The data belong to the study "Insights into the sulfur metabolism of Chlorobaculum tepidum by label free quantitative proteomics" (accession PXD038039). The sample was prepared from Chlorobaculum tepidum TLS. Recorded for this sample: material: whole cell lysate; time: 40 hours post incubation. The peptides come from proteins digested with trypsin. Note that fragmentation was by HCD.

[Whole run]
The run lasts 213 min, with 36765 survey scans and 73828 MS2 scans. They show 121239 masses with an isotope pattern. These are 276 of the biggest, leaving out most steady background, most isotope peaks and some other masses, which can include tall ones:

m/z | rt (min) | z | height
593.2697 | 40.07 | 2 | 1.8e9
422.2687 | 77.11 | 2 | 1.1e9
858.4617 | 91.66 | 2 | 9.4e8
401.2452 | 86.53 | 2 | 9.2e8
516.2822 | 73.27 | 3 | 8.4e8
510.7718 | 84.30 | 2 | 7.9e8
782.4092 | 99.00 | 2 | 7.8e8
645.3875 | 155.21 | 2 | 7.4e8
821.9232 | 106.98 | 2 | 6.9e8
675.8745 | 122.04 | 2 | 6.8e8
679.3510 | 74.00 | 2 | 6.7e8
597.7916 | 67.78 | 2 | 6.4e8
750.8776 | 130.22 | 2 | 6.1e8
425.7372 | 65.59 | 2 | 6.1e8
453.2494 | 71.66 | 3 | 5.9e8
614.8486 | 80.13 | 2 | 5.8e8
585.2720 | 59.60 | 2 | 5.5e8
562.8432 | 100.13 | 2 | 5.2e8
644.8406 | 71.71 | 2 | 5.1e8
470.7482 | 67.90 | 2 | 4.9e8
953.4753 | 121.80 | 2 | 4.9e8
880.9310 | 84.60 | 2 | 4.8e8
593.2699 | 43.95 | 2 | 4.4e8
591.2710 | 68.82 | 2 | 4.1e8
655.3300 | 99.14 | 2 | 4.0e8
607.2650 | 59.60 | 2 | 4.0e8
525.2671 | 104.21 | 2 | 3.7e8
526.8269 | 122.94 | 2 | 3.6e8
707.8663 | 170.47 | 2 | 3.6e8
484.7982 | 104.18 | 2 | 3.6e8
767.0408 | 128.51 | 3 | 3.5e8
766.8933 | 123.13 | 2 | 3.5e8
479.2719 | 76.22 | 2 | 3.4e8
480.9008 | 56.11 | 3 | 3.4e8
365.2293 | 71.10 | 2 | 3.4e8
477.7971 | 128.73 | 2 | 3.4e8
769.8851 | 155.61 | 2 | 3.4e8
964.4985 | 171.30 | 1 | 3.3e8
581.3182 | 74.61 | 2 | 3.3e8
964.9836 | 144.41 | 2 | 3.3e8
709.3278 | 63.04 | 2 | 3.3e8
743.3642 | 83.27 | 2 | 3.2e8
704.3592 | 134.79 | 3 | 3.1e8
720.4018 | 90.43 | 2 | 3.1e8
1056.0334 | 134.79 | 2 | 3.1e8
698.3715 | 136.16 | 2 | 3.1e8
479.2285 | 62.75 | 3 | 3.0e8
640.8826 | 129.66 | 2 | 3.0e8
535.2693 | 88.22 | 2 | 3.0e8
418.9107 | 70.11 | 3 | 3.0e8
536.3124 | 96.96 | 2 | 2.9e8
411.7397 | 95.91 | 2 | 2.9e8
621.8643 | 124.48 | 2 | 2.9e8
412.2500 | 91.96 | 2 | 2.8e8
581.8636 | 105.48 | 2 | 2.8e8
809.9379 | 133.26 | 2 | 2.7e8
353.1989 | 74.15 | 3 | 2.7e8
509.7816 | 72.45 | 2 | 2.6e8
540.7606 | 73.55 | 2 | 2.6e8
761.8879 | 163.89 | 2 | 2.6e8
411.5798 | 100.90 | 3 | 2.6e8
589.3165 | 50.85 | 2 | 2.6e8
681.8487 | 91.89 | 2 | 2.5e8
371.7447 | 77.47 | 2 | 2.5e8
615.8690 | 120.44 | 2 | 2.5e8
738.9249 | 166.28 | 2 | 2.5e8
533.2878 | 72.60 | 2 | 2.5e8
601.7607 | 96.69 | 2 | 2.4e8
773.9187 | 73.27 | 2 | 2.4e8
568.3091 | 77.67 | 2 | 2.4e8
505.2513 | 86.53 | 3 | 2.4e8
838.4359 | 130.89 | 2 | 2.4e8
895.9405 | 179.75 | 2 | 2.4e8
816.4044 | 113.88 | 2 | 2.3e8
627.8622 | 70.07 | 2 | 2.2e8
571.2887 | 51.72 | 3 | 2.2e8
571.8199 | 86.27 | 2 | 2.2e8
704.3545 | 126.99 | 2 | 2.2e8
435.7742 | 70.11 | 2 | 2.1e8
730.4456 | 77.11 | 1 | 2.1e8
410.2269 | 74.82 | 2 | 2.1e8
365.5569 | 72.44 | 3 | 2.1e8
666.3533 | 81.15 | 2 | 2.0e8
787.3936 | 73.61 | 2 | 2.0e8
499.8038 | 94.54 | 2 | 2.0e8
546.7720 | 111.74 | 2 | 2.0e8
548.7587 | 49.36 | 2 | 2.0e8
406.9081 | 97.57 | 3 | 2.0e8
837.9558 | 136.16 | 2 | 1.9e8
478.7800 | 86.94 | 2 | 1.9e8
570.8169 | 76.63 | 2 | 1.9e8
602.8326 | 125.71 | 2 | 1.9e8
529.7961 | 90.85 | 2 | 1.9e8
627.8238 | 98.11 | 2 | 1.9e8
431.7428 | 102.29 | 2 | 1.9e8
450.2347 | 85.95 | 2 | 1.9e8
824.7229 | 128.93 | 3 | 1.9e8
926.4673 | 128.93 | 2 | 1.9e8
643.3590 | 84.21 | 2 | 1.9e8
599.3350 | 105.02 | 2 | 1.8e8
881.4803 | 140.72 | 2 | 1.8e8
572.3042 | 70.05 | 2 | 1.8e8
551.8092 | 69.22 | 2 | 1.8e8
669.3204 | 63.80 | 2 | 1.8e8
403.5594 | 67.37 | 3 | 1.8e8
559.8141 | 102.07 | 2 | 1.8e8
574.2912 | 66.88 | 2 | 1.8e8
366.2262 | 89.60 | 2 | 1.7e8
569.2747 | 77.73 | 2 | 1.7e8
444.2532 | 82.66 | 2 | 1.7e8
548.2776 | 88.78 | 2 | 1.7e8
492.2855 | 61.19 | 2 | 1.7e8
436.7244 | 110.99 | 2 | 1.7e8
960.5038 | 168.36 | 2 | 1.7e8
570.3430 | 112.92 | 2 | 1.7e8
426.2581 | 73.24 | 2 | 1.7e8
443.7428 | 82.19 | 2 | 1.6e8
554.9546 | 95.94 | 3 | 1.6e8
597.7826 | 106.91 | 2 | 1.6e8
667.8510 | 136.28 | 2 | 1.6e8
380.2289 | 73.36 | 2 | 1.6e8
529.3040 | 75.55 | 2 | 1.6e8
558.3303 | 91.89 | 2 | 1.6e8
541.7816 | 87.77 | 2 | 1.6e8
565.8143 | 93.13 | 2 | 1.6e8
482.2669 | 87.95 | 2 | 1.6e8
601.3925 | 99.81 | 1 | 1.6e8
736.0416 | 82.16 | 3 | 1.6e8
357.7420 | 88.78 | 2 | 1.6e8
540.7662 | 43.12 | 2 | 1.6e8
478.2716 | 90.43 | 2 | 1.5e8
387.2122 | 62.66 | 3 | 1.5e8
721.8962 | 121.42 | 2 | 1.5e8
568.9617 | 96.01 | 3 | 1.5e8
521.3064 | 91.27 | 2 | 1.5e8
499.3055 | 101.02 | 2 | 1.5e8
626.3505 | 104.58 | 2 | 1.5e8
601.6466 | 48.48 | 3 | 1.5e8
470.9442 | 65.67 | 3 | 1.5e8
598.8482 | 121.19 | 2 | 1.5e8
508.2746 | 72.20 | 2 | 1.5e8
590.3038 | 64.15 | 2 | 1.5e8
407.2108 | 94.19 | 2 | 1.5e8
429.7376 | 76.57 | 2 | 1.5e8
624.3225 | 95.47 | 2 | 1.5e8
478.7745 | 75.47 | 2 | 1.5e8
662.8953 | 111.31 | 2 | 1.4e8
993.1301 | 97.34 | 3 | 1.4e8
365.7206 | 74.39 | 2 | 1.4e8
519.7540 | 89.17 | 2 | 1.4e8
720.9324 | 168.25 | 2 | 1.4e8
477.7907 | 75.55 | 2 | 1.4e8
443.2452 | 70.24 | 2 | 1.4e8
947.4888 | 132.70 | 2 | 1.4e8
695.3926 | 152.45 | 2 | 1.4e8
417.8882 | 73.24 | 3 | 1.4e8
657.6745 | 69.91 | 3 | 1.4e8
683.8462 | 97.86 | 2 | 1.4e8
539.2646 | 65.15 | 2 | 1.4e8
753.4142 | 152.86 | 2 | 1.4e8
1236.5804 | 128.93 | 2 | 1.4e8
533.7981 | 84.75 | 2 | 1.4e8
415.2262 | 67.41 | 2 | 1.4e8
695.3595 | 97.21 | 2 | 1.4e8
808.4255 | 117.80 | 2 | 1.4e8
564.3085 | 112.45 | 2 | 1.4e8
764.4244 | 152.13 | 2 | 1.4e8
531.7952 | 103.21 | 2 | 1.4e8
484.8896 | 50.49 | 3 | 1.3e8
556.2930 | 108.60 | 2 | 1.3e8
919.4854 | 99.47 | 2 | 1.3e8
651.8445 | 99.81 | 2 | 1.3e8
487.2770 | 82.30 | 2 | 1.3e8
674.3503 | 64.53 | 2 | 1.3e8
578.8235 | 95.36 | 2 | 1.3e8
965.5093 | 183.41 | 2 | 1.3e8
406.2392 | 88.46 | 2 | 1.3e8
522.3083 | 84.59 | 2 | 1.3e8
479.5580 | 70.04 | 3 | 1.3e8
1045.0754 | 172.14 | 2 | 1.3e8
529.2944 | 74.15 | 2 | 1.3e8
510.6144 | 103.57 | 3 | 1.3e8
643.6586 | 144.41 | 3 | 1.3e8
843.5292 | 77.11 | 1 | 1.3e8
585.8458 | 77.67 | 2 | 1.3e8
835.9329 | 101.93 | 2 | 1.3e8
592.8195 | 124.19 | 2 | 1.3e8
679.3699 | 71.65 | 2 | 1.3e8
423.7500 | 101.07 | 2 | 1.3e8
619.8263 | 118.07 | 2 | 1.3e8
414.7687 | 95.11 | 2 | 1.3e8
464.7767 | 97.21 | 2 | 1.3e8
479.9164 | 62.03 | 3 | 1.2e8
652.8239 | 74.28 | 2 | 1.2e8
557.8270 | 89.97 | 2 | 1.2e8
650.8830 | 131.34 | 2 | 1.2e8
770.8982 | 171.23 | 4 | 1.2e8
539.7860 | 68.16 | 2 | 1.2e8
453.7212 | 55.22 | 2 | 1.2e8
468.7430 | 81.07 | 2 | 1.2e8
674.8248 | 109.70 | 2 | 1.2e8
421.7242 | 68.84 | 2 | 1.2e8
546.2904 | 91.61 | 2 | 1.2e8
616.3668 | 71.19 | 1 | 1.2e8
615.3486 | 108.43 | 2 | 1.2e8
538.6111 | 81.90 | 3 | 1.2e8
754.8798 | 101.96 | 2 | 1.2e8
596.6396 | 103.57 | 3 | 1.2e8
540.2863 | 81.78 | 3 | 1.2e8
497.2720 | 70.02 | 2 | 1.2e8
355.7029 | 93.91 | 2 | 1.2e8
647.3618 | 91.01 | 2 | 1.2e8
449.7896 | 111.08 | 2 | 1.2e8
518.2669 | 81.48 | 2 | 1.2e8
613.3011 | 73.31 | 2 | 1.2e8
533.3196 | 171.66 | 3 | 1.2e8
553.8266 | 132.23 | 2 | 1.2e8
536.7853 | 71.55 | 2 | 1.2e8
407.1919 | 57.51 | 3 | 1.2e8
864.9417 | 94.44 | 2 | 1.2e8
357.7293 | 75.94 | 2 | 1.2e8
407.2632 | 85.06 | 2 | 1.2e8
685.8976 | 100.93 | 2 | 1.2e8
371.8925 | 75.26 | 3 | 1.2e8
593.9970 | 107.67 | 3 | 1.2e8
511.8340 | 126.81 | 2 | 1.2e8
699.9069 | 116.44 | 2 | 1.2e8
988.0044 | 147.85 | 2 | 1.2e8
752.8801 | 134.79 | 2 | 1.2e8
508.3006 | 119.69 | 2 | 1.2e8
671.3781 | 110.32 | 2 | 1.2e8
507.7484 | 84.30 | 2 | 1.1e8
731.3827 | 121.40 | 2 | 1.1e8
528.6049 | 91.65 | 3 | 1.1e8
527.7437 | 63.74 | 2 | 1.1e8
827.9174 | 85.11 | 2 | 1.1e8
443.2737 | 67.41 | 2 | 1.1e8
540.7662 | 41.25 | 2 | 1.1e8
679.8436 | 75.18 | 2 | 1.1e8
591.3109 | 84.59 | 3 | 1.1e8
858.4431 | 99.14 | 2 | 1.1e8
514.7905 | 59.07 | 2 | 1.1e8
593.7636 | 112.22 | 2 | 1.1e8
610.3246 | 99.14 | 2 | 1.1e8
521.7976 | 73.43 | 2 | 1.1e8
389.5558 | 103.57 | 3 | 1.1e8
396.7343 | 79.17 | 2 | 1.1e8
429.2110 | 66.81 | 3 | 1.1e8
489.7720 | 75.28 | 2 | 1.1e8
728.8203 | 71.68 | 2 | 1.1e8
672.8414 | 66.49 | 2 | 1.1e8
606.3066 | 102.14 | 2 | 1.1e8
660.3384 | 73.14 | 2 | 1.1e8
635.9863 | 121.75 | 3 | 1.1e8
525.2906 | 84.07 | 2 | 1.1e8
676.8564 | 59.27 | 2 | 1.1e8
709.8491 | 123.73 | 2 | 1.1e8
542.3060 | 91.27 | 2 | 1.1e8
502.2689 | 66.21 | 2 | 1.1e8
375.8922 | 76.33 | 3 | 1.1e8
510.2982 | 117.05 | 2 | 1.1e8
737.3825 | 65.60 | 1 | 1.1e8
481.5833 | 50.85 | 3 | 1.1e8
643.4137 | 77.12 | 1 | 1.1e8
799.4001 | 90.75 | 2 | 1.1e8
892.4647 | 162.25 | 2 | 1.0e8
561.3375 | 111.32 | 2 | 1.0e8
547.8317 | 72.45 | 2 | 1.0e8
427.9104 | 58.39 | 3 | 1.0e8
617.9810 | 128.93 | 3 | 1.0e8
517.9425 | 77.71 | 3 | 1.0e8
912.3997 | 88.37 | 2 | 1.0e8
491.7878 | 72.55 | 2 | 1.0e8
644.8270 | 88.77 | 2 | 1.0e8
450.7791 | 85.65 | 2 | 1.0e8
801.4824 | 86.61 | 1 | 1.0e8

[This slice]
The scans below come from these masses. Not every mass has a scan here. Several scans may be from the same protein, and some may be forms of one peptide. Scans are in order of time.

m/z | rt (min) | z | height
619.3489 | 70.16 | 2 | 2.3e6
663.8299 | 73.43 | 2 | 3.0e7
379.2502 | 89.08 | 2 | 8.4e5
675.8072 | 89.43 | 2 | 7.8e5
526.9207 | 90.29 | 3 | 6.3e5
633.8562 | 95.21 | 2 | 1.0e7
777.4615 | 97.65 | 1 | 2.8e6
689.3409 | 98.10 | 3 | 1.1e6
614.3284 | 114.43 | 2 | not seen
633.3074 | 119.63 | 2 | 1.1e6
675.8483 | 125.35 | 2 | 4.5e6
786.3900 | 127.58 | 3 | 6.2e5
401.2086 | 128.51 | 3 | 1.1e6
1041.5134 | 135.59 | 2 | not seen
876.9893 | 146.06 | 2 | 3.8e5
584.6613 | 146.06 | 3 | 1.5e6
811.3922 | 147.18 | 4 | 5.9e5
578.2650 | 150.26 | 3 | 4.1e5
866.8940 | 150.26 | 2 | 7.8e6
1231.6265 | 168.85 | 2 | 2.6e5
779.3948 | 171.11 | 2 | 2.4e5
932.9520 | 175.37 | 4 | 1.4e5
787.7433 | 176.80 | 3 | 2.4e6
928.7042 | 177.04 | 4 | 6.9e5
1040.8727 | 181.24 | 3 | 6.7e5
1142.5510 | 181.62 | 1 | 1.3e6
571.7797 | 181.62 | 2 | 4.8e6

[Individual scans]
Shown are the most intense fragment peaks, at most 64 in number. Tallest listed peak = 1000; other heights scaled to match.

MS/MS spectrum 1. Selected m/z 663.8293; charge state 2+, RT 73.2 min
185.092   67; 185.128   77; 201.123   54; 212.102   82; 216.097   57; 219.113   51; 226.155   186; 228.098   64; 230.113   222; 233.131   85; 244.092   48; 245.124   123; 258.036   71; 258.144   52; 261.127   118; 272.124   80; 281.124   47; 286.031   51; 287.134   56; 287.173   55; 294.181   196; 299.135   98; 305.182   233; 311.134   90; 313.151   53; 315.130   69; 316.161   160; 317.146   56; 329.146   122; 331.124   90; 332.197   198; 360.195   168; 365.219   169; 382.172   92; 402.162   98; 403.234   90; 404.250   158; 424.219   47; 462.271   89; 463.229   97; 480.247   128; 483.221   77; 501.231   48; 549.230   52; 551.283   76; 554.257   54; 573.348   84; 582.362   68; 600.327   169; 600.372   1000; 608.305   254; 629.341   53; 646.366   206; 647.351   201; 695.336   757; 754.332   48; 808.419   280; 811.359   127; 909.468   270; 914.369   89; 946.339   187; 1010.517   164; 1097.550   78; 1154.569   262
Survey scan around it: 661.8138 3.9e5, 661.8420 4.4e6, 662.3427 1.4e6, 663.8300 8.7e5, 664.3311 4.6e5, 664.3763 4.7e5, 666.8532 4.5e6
Peptide call: TAGSTTISGADAFK
Assignment confidence: 0.99
Close rivals: none
Source protein: Alanine--tRNA ligase (alaS, Q8KG04)
Fragment matches: 695.336 y7; 808.419 y8; 909.468 y9; 1154.569 y12; 608.305 y6; 230.113 b3; 294.181 y2; 365.219 y3; 1010.517 y10; 480.247 y4; 299.135 b4-H2O; 331.124 int SGAD; 212.102 b3-H2O; 1097.550 y11; 551.283 y5; 315.130 int GADA; 216.097 int AGS; 317.146 b4; 258.144 int ISG; 244.092 int GAD; 501.231 b6-H2O

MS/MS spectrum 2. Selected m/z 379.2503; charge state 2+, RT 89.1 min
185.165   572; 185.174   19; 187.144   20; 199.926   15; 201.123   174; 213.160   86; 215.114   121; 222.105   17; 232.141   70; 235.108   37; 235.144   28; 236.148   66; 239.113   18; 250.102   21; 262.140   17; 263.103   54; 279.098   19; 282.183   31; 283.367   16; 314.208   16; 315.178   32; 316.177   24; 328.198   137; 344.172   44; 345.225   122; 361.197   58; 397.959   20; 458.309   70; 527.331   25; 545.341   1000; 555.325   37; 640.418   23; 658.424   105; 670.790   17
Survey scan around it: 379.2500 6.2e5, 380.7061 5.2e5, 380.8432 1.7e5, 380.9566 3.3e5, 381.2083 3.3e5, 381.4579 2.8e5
Peptide call: VISIIGR
Assignment confidence: 0.99
Close rivals: none
Source protein: Polyphosphate kinase 1 (ppk1, P58991)
Fragment matches: 545.341 y5; 185.165 a2; 201.123 int IS; 328.198 y3-NH3; 345.225 y3; 215.114 y2-NH3; 658.424 y6; 213.160 b2; 232.141 y2; 458.309 y4; 282.183 b3-H2O; 527.331 y5-H2O; 640.418 y6-H2O; 314.208 int ISI

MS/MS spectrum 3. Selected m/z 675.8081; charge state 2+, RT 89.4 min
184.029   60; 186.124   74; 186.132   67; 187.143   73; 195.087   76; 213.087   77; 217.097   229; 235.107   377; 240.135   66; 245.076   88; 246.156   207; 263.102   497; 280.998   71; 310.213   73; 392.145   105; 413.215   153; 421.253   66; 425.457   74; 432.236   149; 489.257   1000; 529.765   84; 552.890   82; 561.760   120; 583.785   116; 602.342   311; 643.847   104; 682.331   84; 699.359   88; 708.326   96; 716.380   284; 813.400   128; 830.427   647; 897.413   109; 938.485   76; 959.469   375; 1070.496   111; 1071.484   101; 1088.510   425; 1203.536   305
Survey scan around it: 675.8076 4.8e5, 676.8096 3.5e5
Peptide call: FDEENNIGWAR
Assignment confidence: 0.99
Close rivals: none
Source protein: Polyphosphate kinase 1 (ppk1, P58991)
Fragment matches: 489.257 y4; 830.427 y7; 263.102 b2; 1088.510 y9; 235.107 a2; 959.469 y8; 602.342 y5; 1203.536 y10; 716.380 y6; 246.156 y2; 432.236 y3; 813.400 y7-NH3; 1070.496 y9-H2O; 392.145 b3; 1071.484 y9-NH3; 245.076 int DE; 699.359 y6-NH3

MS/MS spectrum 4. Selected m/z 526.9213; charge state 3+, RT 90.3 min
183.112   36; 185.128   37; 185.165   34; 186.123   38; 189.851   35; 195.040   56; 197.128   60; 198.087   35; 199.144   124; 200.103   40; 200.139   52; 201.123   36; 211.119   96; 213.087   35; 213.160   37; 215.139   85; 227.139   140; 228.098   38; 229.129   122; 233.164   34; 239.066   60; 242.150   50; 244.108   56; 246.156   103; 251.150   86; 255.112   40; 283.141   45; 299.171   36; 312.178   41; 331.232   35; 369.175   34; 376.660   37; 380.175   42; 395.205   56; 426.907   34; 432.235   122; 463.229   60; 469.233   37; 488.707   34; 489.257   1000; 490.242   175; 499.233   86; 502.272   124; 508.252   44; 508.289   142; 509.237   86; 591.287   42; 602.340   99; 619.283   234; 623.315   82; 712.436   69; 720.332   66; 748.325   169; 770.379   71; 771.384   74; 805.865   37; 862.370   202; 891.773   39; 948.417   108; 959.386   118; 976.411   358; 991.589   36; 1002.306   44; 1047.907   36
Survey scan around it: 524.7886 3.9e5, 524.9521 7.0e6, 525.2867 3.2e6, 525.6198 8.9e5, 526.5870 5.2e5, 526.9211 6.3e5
Peptide call: ARFDEENNIGWAR via the M+1 peak
Assignment confidence: 0.99
Close rivals: none
Source protein: Polyphosphate kinase 1 (ppk1, P58991)
Fragment matches: 489.257 y4; 976.411 b8; 619.283 b5; 862.370 b7; 490.242 b4; 748.325 b6; 229.129 y2-NH3; 432.235 y3; 959.386 b8-NH3; 948.417 a8; 246.156 y2; 602.340 y5; 211.119 b2-NH3; 720.332 a6; 244.108 int GW; 591.287 a5; 488.707 b8++

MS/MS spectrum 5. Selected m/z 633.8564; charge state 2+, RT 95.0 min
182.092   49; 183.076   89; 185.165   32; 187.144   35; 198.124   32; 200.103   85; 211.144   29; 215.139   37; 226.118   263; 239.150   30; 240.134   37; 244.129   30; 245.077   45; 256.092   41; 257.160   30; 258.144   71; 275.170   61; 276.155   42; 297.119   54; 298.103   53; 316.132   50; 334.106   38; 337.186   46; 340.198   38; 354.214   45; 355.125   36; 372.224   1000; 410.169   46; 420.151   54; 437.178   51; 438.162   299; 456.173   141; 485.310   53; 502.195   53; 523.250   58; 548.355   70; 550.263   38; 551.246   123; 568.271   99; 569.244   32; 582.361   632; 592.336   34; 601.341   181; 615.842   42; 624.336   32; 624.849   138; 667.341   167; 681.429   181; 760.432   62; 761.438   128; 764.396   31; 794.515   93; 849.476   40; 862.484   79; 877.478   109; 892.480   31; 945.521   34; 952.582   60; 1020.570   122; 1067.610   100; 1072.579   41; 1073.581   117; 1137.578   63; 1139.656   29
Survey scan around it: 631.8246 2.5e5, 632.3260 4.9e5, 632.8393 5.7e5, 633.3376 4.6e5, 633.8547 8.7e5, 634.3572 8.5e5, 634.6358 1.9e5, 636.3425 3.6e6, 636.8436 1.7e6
Peptide call: QADGTLVPLPQK
Assignment confidence: 0.99
Close rivals: none
Source protein: Alanine--tRNA ligase (alaS, Q8KG04)
Fragment matches: 372.224 y3; 582.361 y5; 226.118 int PQ; 681.429 y6; 667.341 b7-H2O; 456.173 b5-NH3; 624.849 parent-H2O++; 877.478 b9-H2O; 1067.610 y10; 568.271 b6-H2O; 794.515 y7; 183.076 b2-NH3; 200.103 b2; 258.144 y2-NH3; 275.170 y2; 952.582 y9; 297.119 b3-H2O; 298.103 b3-NH3; 485.310 y4; 182.092 b2-H2O; 354.214 y3-H2O; 215.139 int TL; 355.125 b4-NH3; 187.144 int TL-CO; 198.124 int PQ-CO; 764.396 b8-H2O; 257.160 y2-H2O; 211.144 int PL

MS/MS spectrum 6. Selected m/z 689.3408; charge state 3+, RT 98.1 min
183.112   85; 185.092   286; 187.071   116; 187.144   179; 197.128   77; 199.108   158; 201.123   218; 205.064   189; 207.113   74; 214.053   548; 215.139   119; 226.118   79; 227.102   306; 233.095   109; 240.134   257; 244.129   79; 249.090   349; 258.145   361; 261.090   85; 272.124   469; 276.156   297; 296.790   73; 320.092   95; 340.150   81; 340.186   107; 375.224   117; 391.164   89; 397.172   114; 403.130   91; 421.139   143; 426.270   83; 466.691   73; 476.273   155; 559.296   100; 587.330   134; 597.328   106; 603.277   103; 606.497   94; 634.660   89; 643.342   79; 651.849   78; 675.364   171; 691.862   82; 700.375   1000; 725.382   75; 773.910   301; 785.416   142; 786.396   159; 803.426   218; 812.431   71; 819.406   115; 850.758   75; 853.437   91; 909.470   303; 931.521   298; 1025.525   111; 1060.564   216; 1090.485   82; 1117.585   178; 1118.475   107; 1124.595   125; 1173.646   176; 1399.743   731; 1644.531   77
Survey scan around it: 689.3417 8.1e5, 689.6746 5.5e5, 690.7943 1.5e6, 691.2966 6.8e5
Peptide call: TM[+15.9949]GDVFPELEKQQATVEK
Assignment confidence: 0.99
Close rivals: none
Source protein: Alanine--tRNA ligase (alaS, Q8KG04)
Fragment matches: 700.375 y12++; 1399.743 y12; 272.124 int GDV; 258.145 y2-H2O; 249.090 b2; 227.102 int PE; 909.470 y16++; 773.910 y13++; 931.521 y8; 276.156 y2; 185.092 b2-CH4SO; 201.123 int TV; 803.426 y7; 1060.564 y9; 205.064 int M[+15.9949]G; 1173.646 y10; 675.364 y6; 786.396 y7-NH3; 199.108 int PE-CO; 476.273 y4; 421.139 b4; 785.416 y7-H2O; 587.330 y10++; 375.224 y3; 340.186 int PEL; 597.328 int PELEK; 603.277 b6-CH4SO; 320.092 int M[+15.9949]GD; 403.130 b4-H2O; 183.112 int TV-H2O; 691.862 y12-NH3++; 651.849 y11++; 725.382 int PELEKQ

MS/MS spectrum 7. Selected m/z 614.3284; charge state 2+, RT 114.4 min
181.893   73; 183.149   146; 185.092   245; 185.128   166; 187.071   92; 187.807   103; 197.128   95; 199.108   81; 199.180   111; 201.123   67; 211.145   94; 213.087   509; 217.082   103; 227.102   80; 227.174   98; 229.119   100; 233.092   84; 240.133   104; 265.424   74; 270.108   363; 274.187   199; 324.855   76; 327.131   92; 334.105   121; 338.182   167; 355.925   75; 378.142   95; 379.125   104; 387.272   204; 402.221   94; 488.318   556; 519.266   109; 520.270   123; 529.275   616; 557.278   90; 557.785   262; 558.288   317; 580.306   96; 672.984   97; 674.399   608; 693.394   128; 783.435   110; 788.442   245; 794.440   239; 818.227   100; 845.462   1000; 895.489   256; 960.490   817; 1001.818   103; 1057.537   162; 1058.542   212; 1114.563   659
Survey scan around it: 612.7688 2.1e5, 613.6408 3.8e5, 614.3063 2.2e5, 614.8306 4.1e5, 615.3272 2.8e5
Peptide call: IGPDGNWTLVR
Assignment confidence: 0.99
Close rivals: none
Source protein: Polyphosphate kinase 1 (ppk1, P58991)
Fragment matches: 845.462 y7; 960.490 y8; 1114.563 y10; 529.275 y9++; 674.399 y5; 488.318 y4; 213.087 int PD; 270.108 int GPD; 558.288 y10++ isotope; 557.785 y10++; 185.092 int PD-CO; 788.442 y6; 1058.542 y9 isotope; 387.272 y3; 274.187 y2; 1057.537 y9; 520.270 y9-H2O++; 327.131 int GPDG

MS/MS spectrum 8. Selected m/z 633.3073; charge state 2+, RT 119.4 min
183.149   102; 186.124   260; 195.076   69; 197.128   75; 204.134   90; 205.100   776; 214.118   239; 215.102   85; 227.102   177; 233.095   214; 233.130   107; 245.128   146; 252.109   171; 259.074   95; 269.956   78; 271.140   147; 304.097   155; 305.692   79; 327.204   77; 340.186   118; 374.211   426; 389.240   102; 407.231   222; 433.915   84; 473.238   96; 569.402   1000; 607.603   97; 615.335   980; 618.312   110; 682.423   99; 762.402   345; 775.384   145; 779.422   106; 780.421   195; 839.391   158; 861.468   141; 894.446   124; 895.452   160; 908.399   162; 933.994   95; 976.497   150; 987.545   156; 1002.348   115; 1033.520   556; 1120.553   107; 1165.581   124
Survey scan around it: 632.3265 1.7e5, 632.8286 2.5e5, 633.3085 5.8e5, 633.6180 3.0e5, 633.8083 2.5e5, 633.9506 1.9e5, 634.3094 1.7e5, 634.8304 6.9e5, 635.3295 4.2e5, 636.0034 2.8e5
Peptide call: TMGDVFPELEK
Assignment confidence: 0.99
Close rivals: none
Source protein: Alanine--tRNA ligase (alaS, Q8KG04)
Fragment matches: 615.335 y5; 205.100 a2; 1033.520 y9; 762.402 y6; 233.095 b2; 304.097 int MGD; 976.497 y8; 861.468 y7; 340.186 int PEL; 389.240 y3; 473.238 int VFPE

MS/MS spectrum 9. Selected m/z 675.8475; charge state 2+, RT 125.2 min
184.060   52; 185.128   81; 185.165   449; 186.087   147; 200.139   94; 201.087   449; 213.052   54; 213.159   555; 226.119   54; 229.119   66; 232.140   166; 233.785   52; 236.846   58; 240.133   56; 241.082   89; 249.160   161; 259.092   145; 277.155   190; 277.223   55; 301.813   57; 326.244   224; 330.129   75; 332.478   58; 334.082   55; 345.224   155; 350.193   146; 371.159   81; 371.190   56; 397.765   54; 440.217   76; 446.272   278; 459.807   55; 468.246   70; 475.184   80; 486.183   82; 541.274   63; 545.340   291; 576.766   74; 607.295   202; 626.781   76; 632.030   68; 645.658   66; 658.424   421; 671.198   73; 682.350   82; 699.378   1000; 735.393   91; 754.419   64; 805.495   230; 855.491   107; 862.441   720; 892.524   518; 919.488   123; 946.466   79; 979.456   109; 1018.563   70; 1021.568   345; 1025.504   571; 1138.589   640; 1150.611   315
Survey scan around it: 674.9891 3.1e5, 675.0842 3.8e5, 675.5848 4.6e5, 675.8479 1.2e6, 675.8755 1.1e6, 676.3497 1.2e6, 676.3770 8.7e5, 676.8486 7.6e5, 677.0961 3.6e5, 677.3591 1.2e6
Peptide call: AEEESFLVTLGR
Assignment confidence: 0.99
Close rivals: none
Source protein: Alanine--tRNA ligase (alaS, Q8KG04)
Fragment matches: 892.524 y8; 201.087 b2; 658.424 y6; 1021.568 y9; 1150.611 y10; 545.340 y5; 446.272 y4; 805.495 y7; 232.140 y2; 345.224 y3; 330.129 b3

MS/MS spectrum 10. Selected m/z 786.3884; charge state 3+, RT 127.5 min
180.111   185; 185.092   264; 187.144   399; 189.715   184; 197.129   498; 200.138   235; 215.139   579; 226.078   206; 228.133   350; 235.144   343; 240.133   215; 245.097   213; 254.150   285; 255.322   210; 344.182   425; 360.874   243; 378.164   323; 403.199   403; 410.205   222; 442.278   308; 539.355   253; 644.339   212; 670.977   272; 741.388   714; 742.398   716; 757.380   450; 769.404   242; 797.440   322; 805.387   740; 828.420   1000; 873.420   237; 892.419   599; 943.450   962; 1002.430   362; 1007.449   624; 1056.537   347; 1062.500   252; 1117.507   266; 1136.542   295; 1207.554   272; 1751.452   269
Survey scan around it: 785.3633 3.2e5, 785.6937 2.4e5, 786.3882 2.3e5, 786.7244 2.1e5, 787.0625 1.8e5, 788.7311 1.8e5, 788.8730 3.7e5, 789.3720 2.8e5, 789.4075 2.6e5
Peptide call: ITELTGTVYTASLDSPSDIAM[+15.9949]R
Assignment confidence: 0.90
Close rivals: none
Source protein: Alanine--tRNA ligase (alaS, Q8KG04)
Fragment matches: 828.420 y8-CH4SO; 943.450 y9-CH4SO; 805.387 y7; 741.388 y7-CH4SO; 1007.449 y9; 892.419 y8; 215.139 b2; 197.129 b2-H2O; 344.182 b3; 403.199 y7++; 187.144 a2; 1056.537 y10-CH4SO; 797.440 b8-H2O; 442.278 y4-CH4SO; 1207.554 y11; 644.339 y6-CH4SO

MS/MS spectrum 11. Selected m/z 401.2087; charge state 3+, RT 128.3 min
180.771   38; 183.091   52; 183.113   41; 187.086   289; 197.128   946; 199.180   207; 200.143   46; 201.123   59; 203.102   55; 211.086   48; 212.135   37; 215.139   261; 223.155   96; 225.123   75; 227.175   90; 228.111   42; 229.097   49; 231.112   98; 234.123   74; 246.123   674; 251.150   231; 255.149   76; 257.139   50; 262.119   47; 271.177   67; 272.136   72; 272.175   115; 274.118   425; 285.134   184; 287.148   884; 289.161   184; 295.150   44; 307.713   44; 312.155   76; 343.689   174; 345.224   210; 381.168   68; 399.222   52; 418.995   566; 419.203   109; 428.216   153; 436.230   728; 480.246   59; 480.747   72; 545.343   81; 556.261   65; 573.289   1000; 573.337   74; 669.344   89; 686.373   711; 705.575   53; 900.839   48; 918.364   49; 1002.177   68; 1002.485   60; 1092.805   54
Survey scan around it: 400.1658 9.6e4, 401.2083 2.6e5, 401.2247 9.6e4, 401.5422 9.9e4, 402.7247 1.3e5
Peptide call: ELSWLHFNR
Assignment confidence: 0.99
Close rivals: none
Source protein: Polyphosphate kinase 1 (ppk1, P58991)
Fragment matches: 573.289 y4; 287.148 y4++; 436.230 y3; 686.373 y5; 246.123 int SW-CO; 274.118 int SW; 215.139 a2; 251.150 int LH; 289.161 y2; 285.134 int HF; 343.689 y5++; 428.216 y6-NH3++; 419.203 y3-NH3; 223.155 int LH-CO; 669.344 y5-NH3; 312.155 b3-H2O; 225.123 b2-H2O; 234.123 int FN-CO; 272.136 y2-NH3; 556.261 y4-NH3; 201.123 int LS; 480.246 y7++; 257.139 int HF-CO; 262.119 int FN; 183.113 int LS-H2O

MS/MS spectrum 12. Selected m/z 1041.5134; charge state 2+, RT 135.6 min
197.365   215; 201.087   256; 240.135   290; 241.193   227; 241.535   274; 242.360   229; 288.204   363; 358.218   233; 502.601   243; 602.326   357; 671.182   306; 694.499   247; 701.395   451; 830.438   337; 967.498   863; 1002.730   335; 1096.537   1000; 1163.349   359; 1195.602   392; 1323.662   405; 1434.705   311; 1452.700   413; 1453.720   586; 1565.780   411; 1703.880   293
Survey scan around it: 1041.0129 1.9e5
Peptide call: VSAEELEQVEHEVNAEIR via the M+1 peak
Assignment confidence: 0.99
Close rivals: none
Source protein: Alanine--tRNA ligase (alaS, Q8KG04)
Fragment matches: 1096.537 y9; 967.498 y8; 701.395 y6; 1452.700 y12; 1565.780 y13; 1323.662 y11; 1195.602 y10; 288.204 y2; 602.326 y5; 830.438 y7; 1434.705 y12-H2O; 240.135 b3-H2O; 201.087 int AE

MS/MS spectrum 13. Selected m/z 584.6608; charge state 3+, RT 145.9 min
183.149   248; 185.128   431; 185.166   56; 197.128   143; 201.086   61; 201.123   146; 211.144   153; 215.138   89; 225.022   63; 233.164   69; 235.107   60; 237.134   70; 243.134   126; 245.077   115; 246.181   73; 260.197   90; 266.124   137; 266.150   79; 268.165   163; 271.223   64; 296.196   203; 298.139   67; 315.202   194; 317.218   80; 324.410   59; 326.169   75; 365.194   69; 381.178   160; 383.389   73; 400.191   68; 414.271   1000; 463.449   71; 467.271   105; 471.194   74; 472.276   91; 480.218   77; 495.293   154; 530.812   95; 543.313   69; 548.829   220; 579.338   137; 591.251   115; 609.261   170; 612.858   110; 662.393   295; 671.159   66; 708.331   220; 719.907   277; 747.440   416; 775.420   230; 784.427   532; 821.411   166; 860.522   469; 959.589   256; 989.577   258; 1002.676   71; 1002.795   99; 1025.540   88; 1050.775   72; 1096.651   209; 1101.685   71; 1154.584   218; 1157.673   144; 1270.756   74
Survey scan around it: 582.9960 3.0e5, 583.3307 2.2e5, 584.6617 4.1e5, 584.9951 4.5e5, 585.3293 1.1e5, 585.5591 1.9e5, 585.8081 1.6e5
Peptide call: ALEDVGAHVIYGLPGLK
Assignment confidence: 0.99
Close rivals: none
Source protein: Polyphosphate kinase 1 (ppk1, P58991)
Fragment matches: 414.271 y4; 784.427 y15++; 860.522 y8; 185.128 b2; 747.440 y7; 662.393 y13++; 719.907 y14++; 959.589 y9; 183.149 int LP-CO; 775.420 y15-H2O++; 548.829 y10++; 1096.651 y10; 268.165 int GLP; 211.144 int LP; 266.124 int GAH; 243.134 int LE; 245.077 int ED; 612.858 y12++; 260.197 y2; 215.138 int LE-CO; 317.218 y3; 237.134 int HV; 365.194 int VGAH

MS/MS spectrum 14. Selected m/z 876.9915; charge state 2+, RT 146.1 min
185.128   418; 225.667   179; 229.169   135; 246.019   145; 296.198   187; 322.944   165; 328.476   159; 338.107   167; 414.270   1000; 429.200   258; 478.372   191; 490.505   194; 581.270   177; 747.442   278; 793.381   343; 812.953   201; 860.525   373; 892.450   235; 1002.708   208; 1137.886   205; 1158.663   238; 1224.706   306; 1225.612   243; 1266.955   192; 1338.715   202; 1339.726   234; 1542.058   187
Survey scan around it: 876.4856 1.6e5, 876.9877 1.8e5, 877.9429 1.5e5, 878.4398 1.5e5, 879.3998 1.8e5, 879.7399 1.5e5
Peptide call: ALEDVGAHVIYGLPGLK via the M+1 peak
Assignment confidence: 0.99
Close rivals: none
Source protein: Polyphosphate kinase 1 (ppk1, P58991)
Fragment matches: 414.270 y4; 185.128 b2; 860.525 y8; 793.381 b8; 1224.706 y12; 747.442 y7; 429.200 b4; 1225.612 b12; 892.450 b9; 1339.726 b13 isotope; 1338.715 b13

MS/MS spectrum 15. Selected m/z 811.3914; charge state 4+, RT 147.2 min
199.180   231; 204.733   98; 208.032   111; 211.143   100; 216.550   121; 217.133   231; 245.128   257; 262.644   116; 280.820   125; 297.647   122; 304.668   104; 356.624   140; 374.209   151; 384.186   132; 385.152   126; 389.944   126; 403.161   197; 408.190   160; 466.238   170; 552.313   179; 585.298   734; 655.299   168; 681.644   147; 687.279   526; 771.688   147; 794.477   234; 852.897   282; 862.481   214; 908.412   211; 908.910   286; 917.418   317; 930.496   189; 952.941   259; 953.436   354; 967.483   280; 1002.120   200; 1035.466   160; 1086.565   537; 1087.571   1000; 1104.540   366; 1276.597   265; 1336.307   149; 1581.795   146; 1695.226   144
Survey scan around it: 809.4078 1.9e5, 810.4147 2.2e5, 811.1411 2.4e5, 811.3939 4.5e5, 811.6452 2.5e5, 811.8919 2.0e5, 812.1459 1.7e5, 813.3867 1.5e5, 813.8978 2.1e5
Peptide call: LLM[+15.9949]VLDQTPFYAESGGQVGDHGTLETAGYR via the M+1 peak
Assignment confidence: 0.90
Close rivals: none
Source protein: Alanine--tRNA ligase (alaS, Q8KG04)
Fragment matches: 1104.540 y10; 953.436 y19++ isotope; 917.418 y18++; 908.910 y18-NH3++; 852.897 y17++; 967.483 y9; 1276.597 y12; 952.941 y19++; 199.180 a2; 908.412 y18-H2O++; 930.496 b8; 466.238 y4; 408.190 int PFY; 374.209 b3

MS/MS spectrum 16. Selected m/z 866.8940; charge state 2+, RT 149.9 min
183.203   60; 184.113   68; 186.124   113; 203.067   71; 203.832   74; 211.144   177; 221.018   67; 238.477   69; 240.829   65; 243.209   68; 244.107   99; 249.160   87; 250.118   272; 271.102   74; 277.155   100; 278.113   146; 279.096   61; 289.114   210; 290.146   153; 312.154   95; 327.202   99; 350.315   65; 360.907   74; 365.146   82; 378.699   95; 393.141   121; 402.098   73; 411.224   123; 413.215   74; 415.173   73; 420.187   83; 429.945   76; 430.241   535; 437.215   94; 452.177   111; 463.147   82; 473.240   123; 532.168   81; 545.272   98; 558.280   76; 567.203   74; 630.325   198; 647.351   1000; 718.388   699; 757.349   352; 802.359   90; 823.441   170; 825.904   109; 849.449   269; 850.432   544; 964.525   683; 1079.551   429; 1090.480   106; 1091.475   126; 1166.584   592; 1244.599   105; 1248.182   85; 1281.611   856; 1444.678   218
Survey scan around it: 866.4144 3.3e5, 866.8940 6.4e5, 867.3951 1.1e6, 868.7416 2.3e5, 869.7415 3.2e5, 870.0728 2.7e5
Peptide call: SSNYDSDVFAPLFDR
Assignment confidence: 0.99
Close rivals: none
Source protein: Alanine--tRNA ligase (alaS, Q8KG04)
Fragment matches: 647.351 y5; 1281.611 y11; 718.388 y6; 964.525 y8; 1166.584 y10; 1079.551 y9; 250.118 int NY-CO; 1444.678 y12; 289.114 b3; 630.325 y5-NH3; 211.144 int PL; 290.146 y2; 278.113 int NY; 473.240 int PLFD; 393.141 int NYD; 452.177 b4; 437.215 y3; 420.187 y3-NH3; 365.146 int SNY; 271.102 b3-H2O; 567.203 b5; 203.067 int DS; 279.096 int YD

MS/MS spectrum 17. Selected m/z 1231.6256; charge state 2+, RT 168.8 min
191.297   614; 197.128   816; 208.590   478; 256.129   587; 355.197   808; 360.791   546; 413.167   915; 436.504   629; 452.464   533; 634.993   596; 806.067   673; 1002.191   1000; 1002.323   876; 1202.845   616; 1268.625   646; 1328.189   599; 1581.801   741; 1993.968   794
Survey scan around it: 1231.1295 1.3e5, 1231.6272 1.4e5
Peptide call: SAPVIPAEDPTLLFTNAGMNQFK via the M+1 peak
Assignment confidence: 0.60
Close rivals: none
Source protein: Alanine--tRNA ligase (alaS, Q8KG04), if the peptide is right
Fragment matches: 413.167 int PAED; 355.197 b4; 1993.968 y18; 1581.801 y14; 256.129 b3

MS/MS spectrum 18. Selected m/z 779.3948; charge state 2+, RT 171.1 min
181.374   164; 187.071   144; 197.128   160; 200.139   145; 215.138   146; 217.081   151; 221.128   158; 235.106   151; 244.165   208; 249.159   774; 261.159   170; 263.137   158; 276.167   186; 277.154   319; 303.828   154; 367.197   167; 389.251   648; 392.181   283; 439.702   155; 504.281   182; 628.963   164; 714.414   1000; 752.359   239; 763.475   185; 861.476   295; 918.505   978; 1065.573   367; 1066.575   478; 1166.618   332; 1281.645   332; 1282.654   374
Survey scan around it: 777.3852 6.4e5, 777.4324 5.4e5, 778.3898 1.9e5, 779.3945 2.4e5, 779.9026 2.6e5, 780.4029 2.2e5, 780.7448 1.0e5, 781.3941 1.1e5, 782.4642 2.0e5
Peptide call: LYDTFGFPLDLTR
Assignment confidence: 0.90
Close rivals: none
Source protein: Alanine--tRNA ligase (alaS, Q8KG04)
Fragment matches: 714.414 y6; 918.505 y8; 249.159 a2; 389.251 y3; 1066.575 y9 isotope; 1282.654 y11 isotope; 1065.573 y9; 1166.618 y10; 1281.645 y11; 277.154 b2; 861.476 y7; 392.181 b3; 276.167 y2; 504.281 y4; 197.128 int LT-H2O; 217.081 int DT; 215.138 int LT

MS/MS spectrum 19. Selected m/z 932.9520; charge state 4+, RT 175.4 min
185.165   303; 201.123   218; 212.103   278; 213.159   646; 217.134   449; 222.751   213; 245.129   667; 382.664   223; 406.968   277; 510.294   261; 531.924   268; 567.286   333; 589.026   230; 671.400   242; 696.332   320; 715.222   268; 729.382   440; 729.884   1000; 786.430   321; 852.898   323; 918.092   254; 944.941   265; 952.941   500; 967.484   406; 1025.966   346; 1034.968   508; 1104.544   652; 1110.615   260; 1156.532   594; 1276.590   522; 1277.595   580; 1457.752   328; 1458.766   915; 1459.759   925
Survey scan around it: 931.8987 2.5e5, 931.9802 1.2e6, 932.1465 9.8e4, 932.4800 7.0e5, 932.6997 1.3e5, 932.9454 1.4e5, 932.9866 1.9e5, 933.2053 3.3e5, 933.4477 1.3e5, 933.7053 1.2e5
Peptide call: VSGDKLLM[+15.9949]VLDQTPFYAESGGQVGDHGTLETAGYR via the M+1 peak
Assignment confidence: 0.55
Close rivals: none
Source protein: Alanine--tRNA ligase (alaS, Q8KG04), if the peptide is right
Fragment matches: 1104.544 y10; 1156.532 y22++; 1277.595 y12 isotope; 1276.590 y12; 952.941 y19++; 967.484 y9; 1025.966 y20-NH3++; 567.286 y5; 852.898 y17++; 696.332 y6

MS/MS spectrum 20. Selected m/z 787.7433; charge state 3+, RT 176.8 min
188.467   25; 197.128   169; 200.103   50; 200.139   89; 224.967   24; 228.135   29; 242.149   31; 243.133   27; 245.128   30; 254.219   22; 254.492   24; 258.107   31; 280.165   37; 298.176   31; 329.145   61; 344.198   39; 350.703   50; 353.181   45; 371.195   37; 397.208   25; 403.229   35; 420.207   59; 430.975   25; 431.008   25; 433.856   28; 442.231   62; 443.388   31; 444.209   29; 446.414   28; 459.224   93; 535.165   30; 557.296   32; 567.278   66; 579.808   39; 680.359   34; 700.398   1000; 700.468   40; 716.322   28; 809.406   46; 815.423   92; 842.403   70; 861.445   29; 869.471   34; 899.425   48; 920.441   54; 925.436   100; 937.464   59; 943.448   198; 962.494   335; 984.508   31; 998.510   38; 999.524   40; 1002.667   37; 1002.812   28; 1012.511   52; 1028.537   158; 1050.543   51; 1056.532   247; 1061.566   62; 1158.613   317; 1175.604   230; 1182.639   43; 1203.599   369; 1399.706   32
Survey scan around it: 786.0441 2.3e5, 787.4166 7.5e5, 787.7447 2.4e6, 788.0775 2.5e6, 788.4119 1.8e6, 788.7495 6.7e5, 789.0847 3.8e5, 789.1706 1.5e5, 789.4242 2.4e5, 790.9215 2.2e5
Peptide call: NLDDRVETLFPVFDPSLVER
Assignment confidence: 0.99
Close rivals: none
Source protein: Polyphosphate kinase 1 (ppk1, P58991)
Fragment matches: 700.398 y6; 1203.599 b10; 962.494 y8; 1158.613 y10; 1056.532 b9; 1175.604 a10; 943.448 b8; 197.128 int PV; 1028.537 a9; 925.436 b8-H2O; 459.224 int PVFD; 815.423 y7; 200.139 a2; 842.403 b7; 1061.566 y9; 350.703 y6++; 344.198 int FPV; 579.808 y10++; 280.165 int PSL-H2O; 403.229 y3; 1399.706 b12; 298.176 int PSL; 245.128 int FP; 228.135 b2
Probably co-isolated: AGAELIGKEELAQIQELFSGEK, 3+, precursor 787.42. Ions: 200.103 b3; 329.145 b4; 420.207 y4; 442.231 b5; 567.278 y5; 680.359 y6; 809.406 y7; 869.471 b9; 937.464 y8; 998.510 b10; 1050.543 y9; 1182.639 b12

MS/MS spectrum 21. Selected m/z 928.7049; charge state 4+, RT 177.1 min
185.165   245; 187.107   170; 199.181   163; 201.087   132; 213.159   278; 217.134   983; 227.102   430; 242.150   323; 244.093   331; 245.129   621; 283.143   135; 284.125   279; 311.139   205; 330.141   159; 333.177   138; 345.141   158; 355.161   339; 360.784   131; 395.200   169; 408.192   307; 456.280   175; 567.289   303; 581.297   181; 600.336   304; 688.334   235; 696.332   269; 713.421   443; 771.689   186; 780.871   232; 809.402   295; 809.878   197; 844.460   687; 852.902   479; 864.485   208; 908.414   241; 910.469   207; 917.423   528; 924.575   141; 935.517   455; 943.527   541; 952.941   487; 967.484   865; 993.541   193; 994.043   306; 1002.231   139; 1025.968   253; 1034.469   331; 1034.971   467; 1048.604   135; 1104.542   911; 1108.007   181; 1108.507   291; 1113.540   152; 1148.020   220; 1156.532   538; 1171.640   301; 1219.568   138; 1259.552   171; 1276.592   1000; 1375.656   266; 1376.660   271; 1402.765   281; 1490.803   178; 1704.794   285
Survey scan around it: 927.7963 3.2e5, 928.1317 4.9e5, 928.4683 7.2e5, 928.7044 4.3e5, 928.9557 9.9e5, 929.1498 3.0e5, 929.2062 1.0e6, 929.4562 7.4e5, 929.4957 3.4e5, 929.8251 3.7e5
Peptide call: VSGDKLLMVLDQTPFYAESGGQVGDHGTLETAGYR
Assignment confidence: 0.99
Close rivals: none
Source protein: Alanine--tRNA ligase (alaS, Q8KG04)
Fragment matches: 1276.592 y12; 217.134 int PF-CO; 1104.542 y10; 967.484 y9; 844.460 b8; 245.129 int PF; 943.527 b9; 1156.532 y22++; 917.423 y18++; 952.941 y19++; 852.902 y17++; 1034.971 y20++ isotope; 713.421 b7; 1034.469 y20++; 244.093 int DQ; 408.192 int PFY; 600.336 b6; 567.289 y5; 1171.640 b11; 1108.507 y21++ isotope; 1704.794 y17; 213.159 int VL; 1376.660 y13 isotope; 696.332 y6; 1375.656 y13; 1025.968 y20-NH3++; 185.165 int VL-CO; 908.414 y18-H2O++; 688.334 y13++; 780.871 y15++; 1148.020 y22-NH3++; 910.469 y8; 311.139 int FY; 1108.007 y21++; 187.107 b2; 395.200 y3; 330.141 int SGGQ; 345.141 int DQT; 1219.568 y11; 283.143 int FY-CO; 201.087 int AE
Probably co-isolated: LISAALEAGGVAGDGTPEQIAALVTFGEK, 3+, precursor 929.16. Ions: 333.177 y3; 456.280 b5; 581.297 y5; 864.485 y8; 935.517 y9; 1048.604 y10; 1402.765 y13

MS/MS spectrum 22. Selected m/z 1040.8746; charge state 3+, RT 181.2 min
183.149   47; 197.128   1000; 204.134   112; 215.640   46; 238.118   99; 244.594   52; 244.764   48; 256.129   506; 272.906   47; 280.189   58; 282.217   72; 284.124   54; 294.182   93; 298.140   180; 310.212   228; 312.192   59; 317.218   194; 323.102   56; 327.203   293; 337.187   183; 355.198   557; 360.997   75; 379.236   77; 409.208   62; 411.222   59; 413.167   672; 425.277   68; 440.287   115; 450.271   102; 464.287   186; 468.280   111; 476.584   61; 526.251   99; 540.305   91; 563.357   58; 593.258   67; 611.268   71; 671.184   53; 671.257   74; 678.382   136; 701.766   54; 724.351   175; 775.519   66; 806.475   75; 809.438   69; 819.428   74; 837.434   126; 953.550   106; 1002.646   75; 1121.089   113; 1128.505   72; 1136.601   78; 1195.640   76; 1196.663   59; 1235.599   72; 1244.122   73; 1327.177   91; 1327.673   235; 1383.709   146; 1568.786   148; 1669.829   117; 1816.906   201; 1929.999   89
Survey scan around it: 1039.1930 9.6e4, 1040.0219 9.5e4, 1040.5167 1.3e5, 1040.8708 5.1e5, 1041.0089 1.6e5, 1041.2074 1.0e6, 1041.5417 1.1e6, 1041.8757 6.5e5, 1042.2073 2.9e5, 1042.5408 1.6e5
Peptide call: SAPVIPAEDPTLLFTNAGMNQFKDVFLGK
Assignment confidence: 0.99
Close rivals: none
Source protein: Alanine--tRNA ligase (alaS, Q8KG04)
Fragment matches: 413.167 int PAED; 355.198 b4; 256.129 b3; 327.203 a4; 1327.673 y24++ isotope; 310.212 int PVI; 1816.906 y16; 317.218 y3; 464.287 y4; 337.187 b4-H2O; 298.140 int PAE; 1568.786 y14; 1383.709 y12; 678.382 y6; 1669.829 y15; 440.287 a5; 1121.089 y20++; 204.134 y2; 468.280 b5; 953.550 y8; 450.271 b5-H2O; 238.118 b3-H2O; 294.182 int PTL-H2O; 1327.177 y24++; 1929.999 y17; 1195.640 y10; 806.475 y7; 611.268 int PAEDPT; 425.277 int PTLL; 411.222 int IPAE; 312.192 int PTL; 563.357 y5

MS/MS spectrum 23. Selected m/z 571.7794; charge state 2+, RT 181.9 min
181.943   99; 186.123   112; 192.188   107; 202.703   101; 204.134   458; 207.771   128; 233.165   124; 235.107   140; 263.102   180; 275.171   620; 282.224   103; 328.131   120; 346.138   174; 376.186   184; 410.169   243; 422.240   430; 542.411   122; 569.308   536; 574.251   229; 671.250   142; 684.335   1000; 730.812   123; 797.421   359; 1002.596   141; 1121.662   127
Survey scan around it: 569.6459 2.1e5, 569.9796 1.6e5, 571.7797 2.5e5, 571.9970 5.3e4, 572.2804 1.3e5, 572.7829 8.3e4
Peptide call: [-17.0265]-QSFLDFFAGK
Assignment confidence: 0.99
Close rivals: none
Source protein: Alanine--tRNA ligase (alaS, Q8KG04)
Fragment matches: 684.335 y6; 275.171 y3; 569.308 y5; 204.134 y2; 422.240 y4; 797.421 y7; 410.169 int DFF; 574.251 b5; 376.186 int FLD; 263.102 int DF; 346.138 b3; 235.107 int SF; 328.131 b3-H2O; 186.123 y2-H2O

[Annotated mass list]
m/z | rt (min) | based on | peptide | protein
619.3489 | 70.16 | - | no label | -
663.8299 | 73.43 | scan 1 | TAGSTTISGADAFK | alaS
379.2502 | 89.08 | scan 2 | VISIIGR | ppk1
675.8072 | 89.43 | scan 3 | FDEENNIGWAR | ppk1
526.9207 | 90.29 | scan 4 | ARFDEENNIGWAR via the M+1 peak | ppk1
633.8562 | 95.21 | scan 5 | QADGTLVPLPQK | alaS
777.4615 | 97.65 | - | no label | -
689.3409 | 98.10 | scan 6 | TM[+15.9949]GDVFPELEKQQATVEK | alaS
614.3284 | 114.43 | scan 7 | IGPDGNWTLVR | ppk1
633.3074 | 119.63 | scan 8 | TMGDVFPELEK | alaS
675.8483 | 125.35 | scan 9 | AEEESFLVTLGR | alaS
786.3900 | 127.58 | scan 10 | ITELTGTVYTASLDSPSDIAM[+15.9949]R | alaS
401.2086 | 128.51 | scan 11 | ELSWLHFNR | ppk1
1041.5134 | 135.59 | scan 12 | VSAEELEQVEHEVNAEIR via the M+1 peak | alaS
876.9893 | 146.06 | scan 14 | ALEDVGAHVIYGLPGLK via the M+1 peak | ppk1
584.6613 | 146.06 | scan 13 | ALEDVGAHVIYGLPGLK | ppk1
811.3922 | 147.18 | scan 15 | LLM[+15.9949]VLDQTPFYAESGGQVGDHGTLETAGYR via the M+1 peak | alaS
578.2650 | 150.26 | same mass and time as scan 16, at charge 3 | SSNYDSDVFAPLFDR | alaS
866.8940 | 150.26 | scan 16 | SSNYDSDVFAPLFDR | alaS
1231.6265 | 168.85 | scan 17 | SAPVIPAEDPTLLFTNAGMNQFK via the M+1 peak (uncertain) | alaS, if the peptide is right
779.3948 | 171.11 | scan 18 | LYDTFGFPLDLTR | alaS
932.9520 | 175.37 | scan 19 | VSGDKLLM[+15.9949]VLDQTPFYAESGGQVGDHGTLETAGYR via the M+1 peak (uncertain) | alaS, if the peptide is right
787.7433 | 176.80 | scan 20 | NLDDRVETLFPVFDPSLVER | ppk1
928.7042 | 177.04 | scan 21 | VSGDKLLMVLDQTPFYAESGGQVGDHGTLETAGYR | alaS
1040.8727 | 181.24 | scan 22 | SAPVIPAEDPTLLFTNAGMNQFKDVFLGK | alaS
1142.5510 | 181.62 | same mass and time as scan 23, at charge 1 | [-17.0265]-QSFLDFFAGK | alaS
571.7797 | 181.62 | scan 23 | [-17.0265]-QSFLDFFAGK | alaS

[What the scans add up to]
- Scans 1, 5, 6, 8, 9, 10, 12, 15, 16, 18, 21, 22 and 23: 13 peptides of Alanine--tRNA ligase (alaS, Q8KG04). These scans cover residues 8-17, 24-52, 209-220, 239-275, 334-351, 355-366, 380-406, 477-511 and 609-626 of its 885 residues. Scans 17 and 19 may belong here too.
- Scans 2, 3, 4, 7, 11, 13, 14 and 20: 7 peptides of Polyphosphate kinase 1 (ppk1, P58991). These scans cover residues 11-19, 406-435, 584-590, 619-638 and 656-666 of its 698 residues.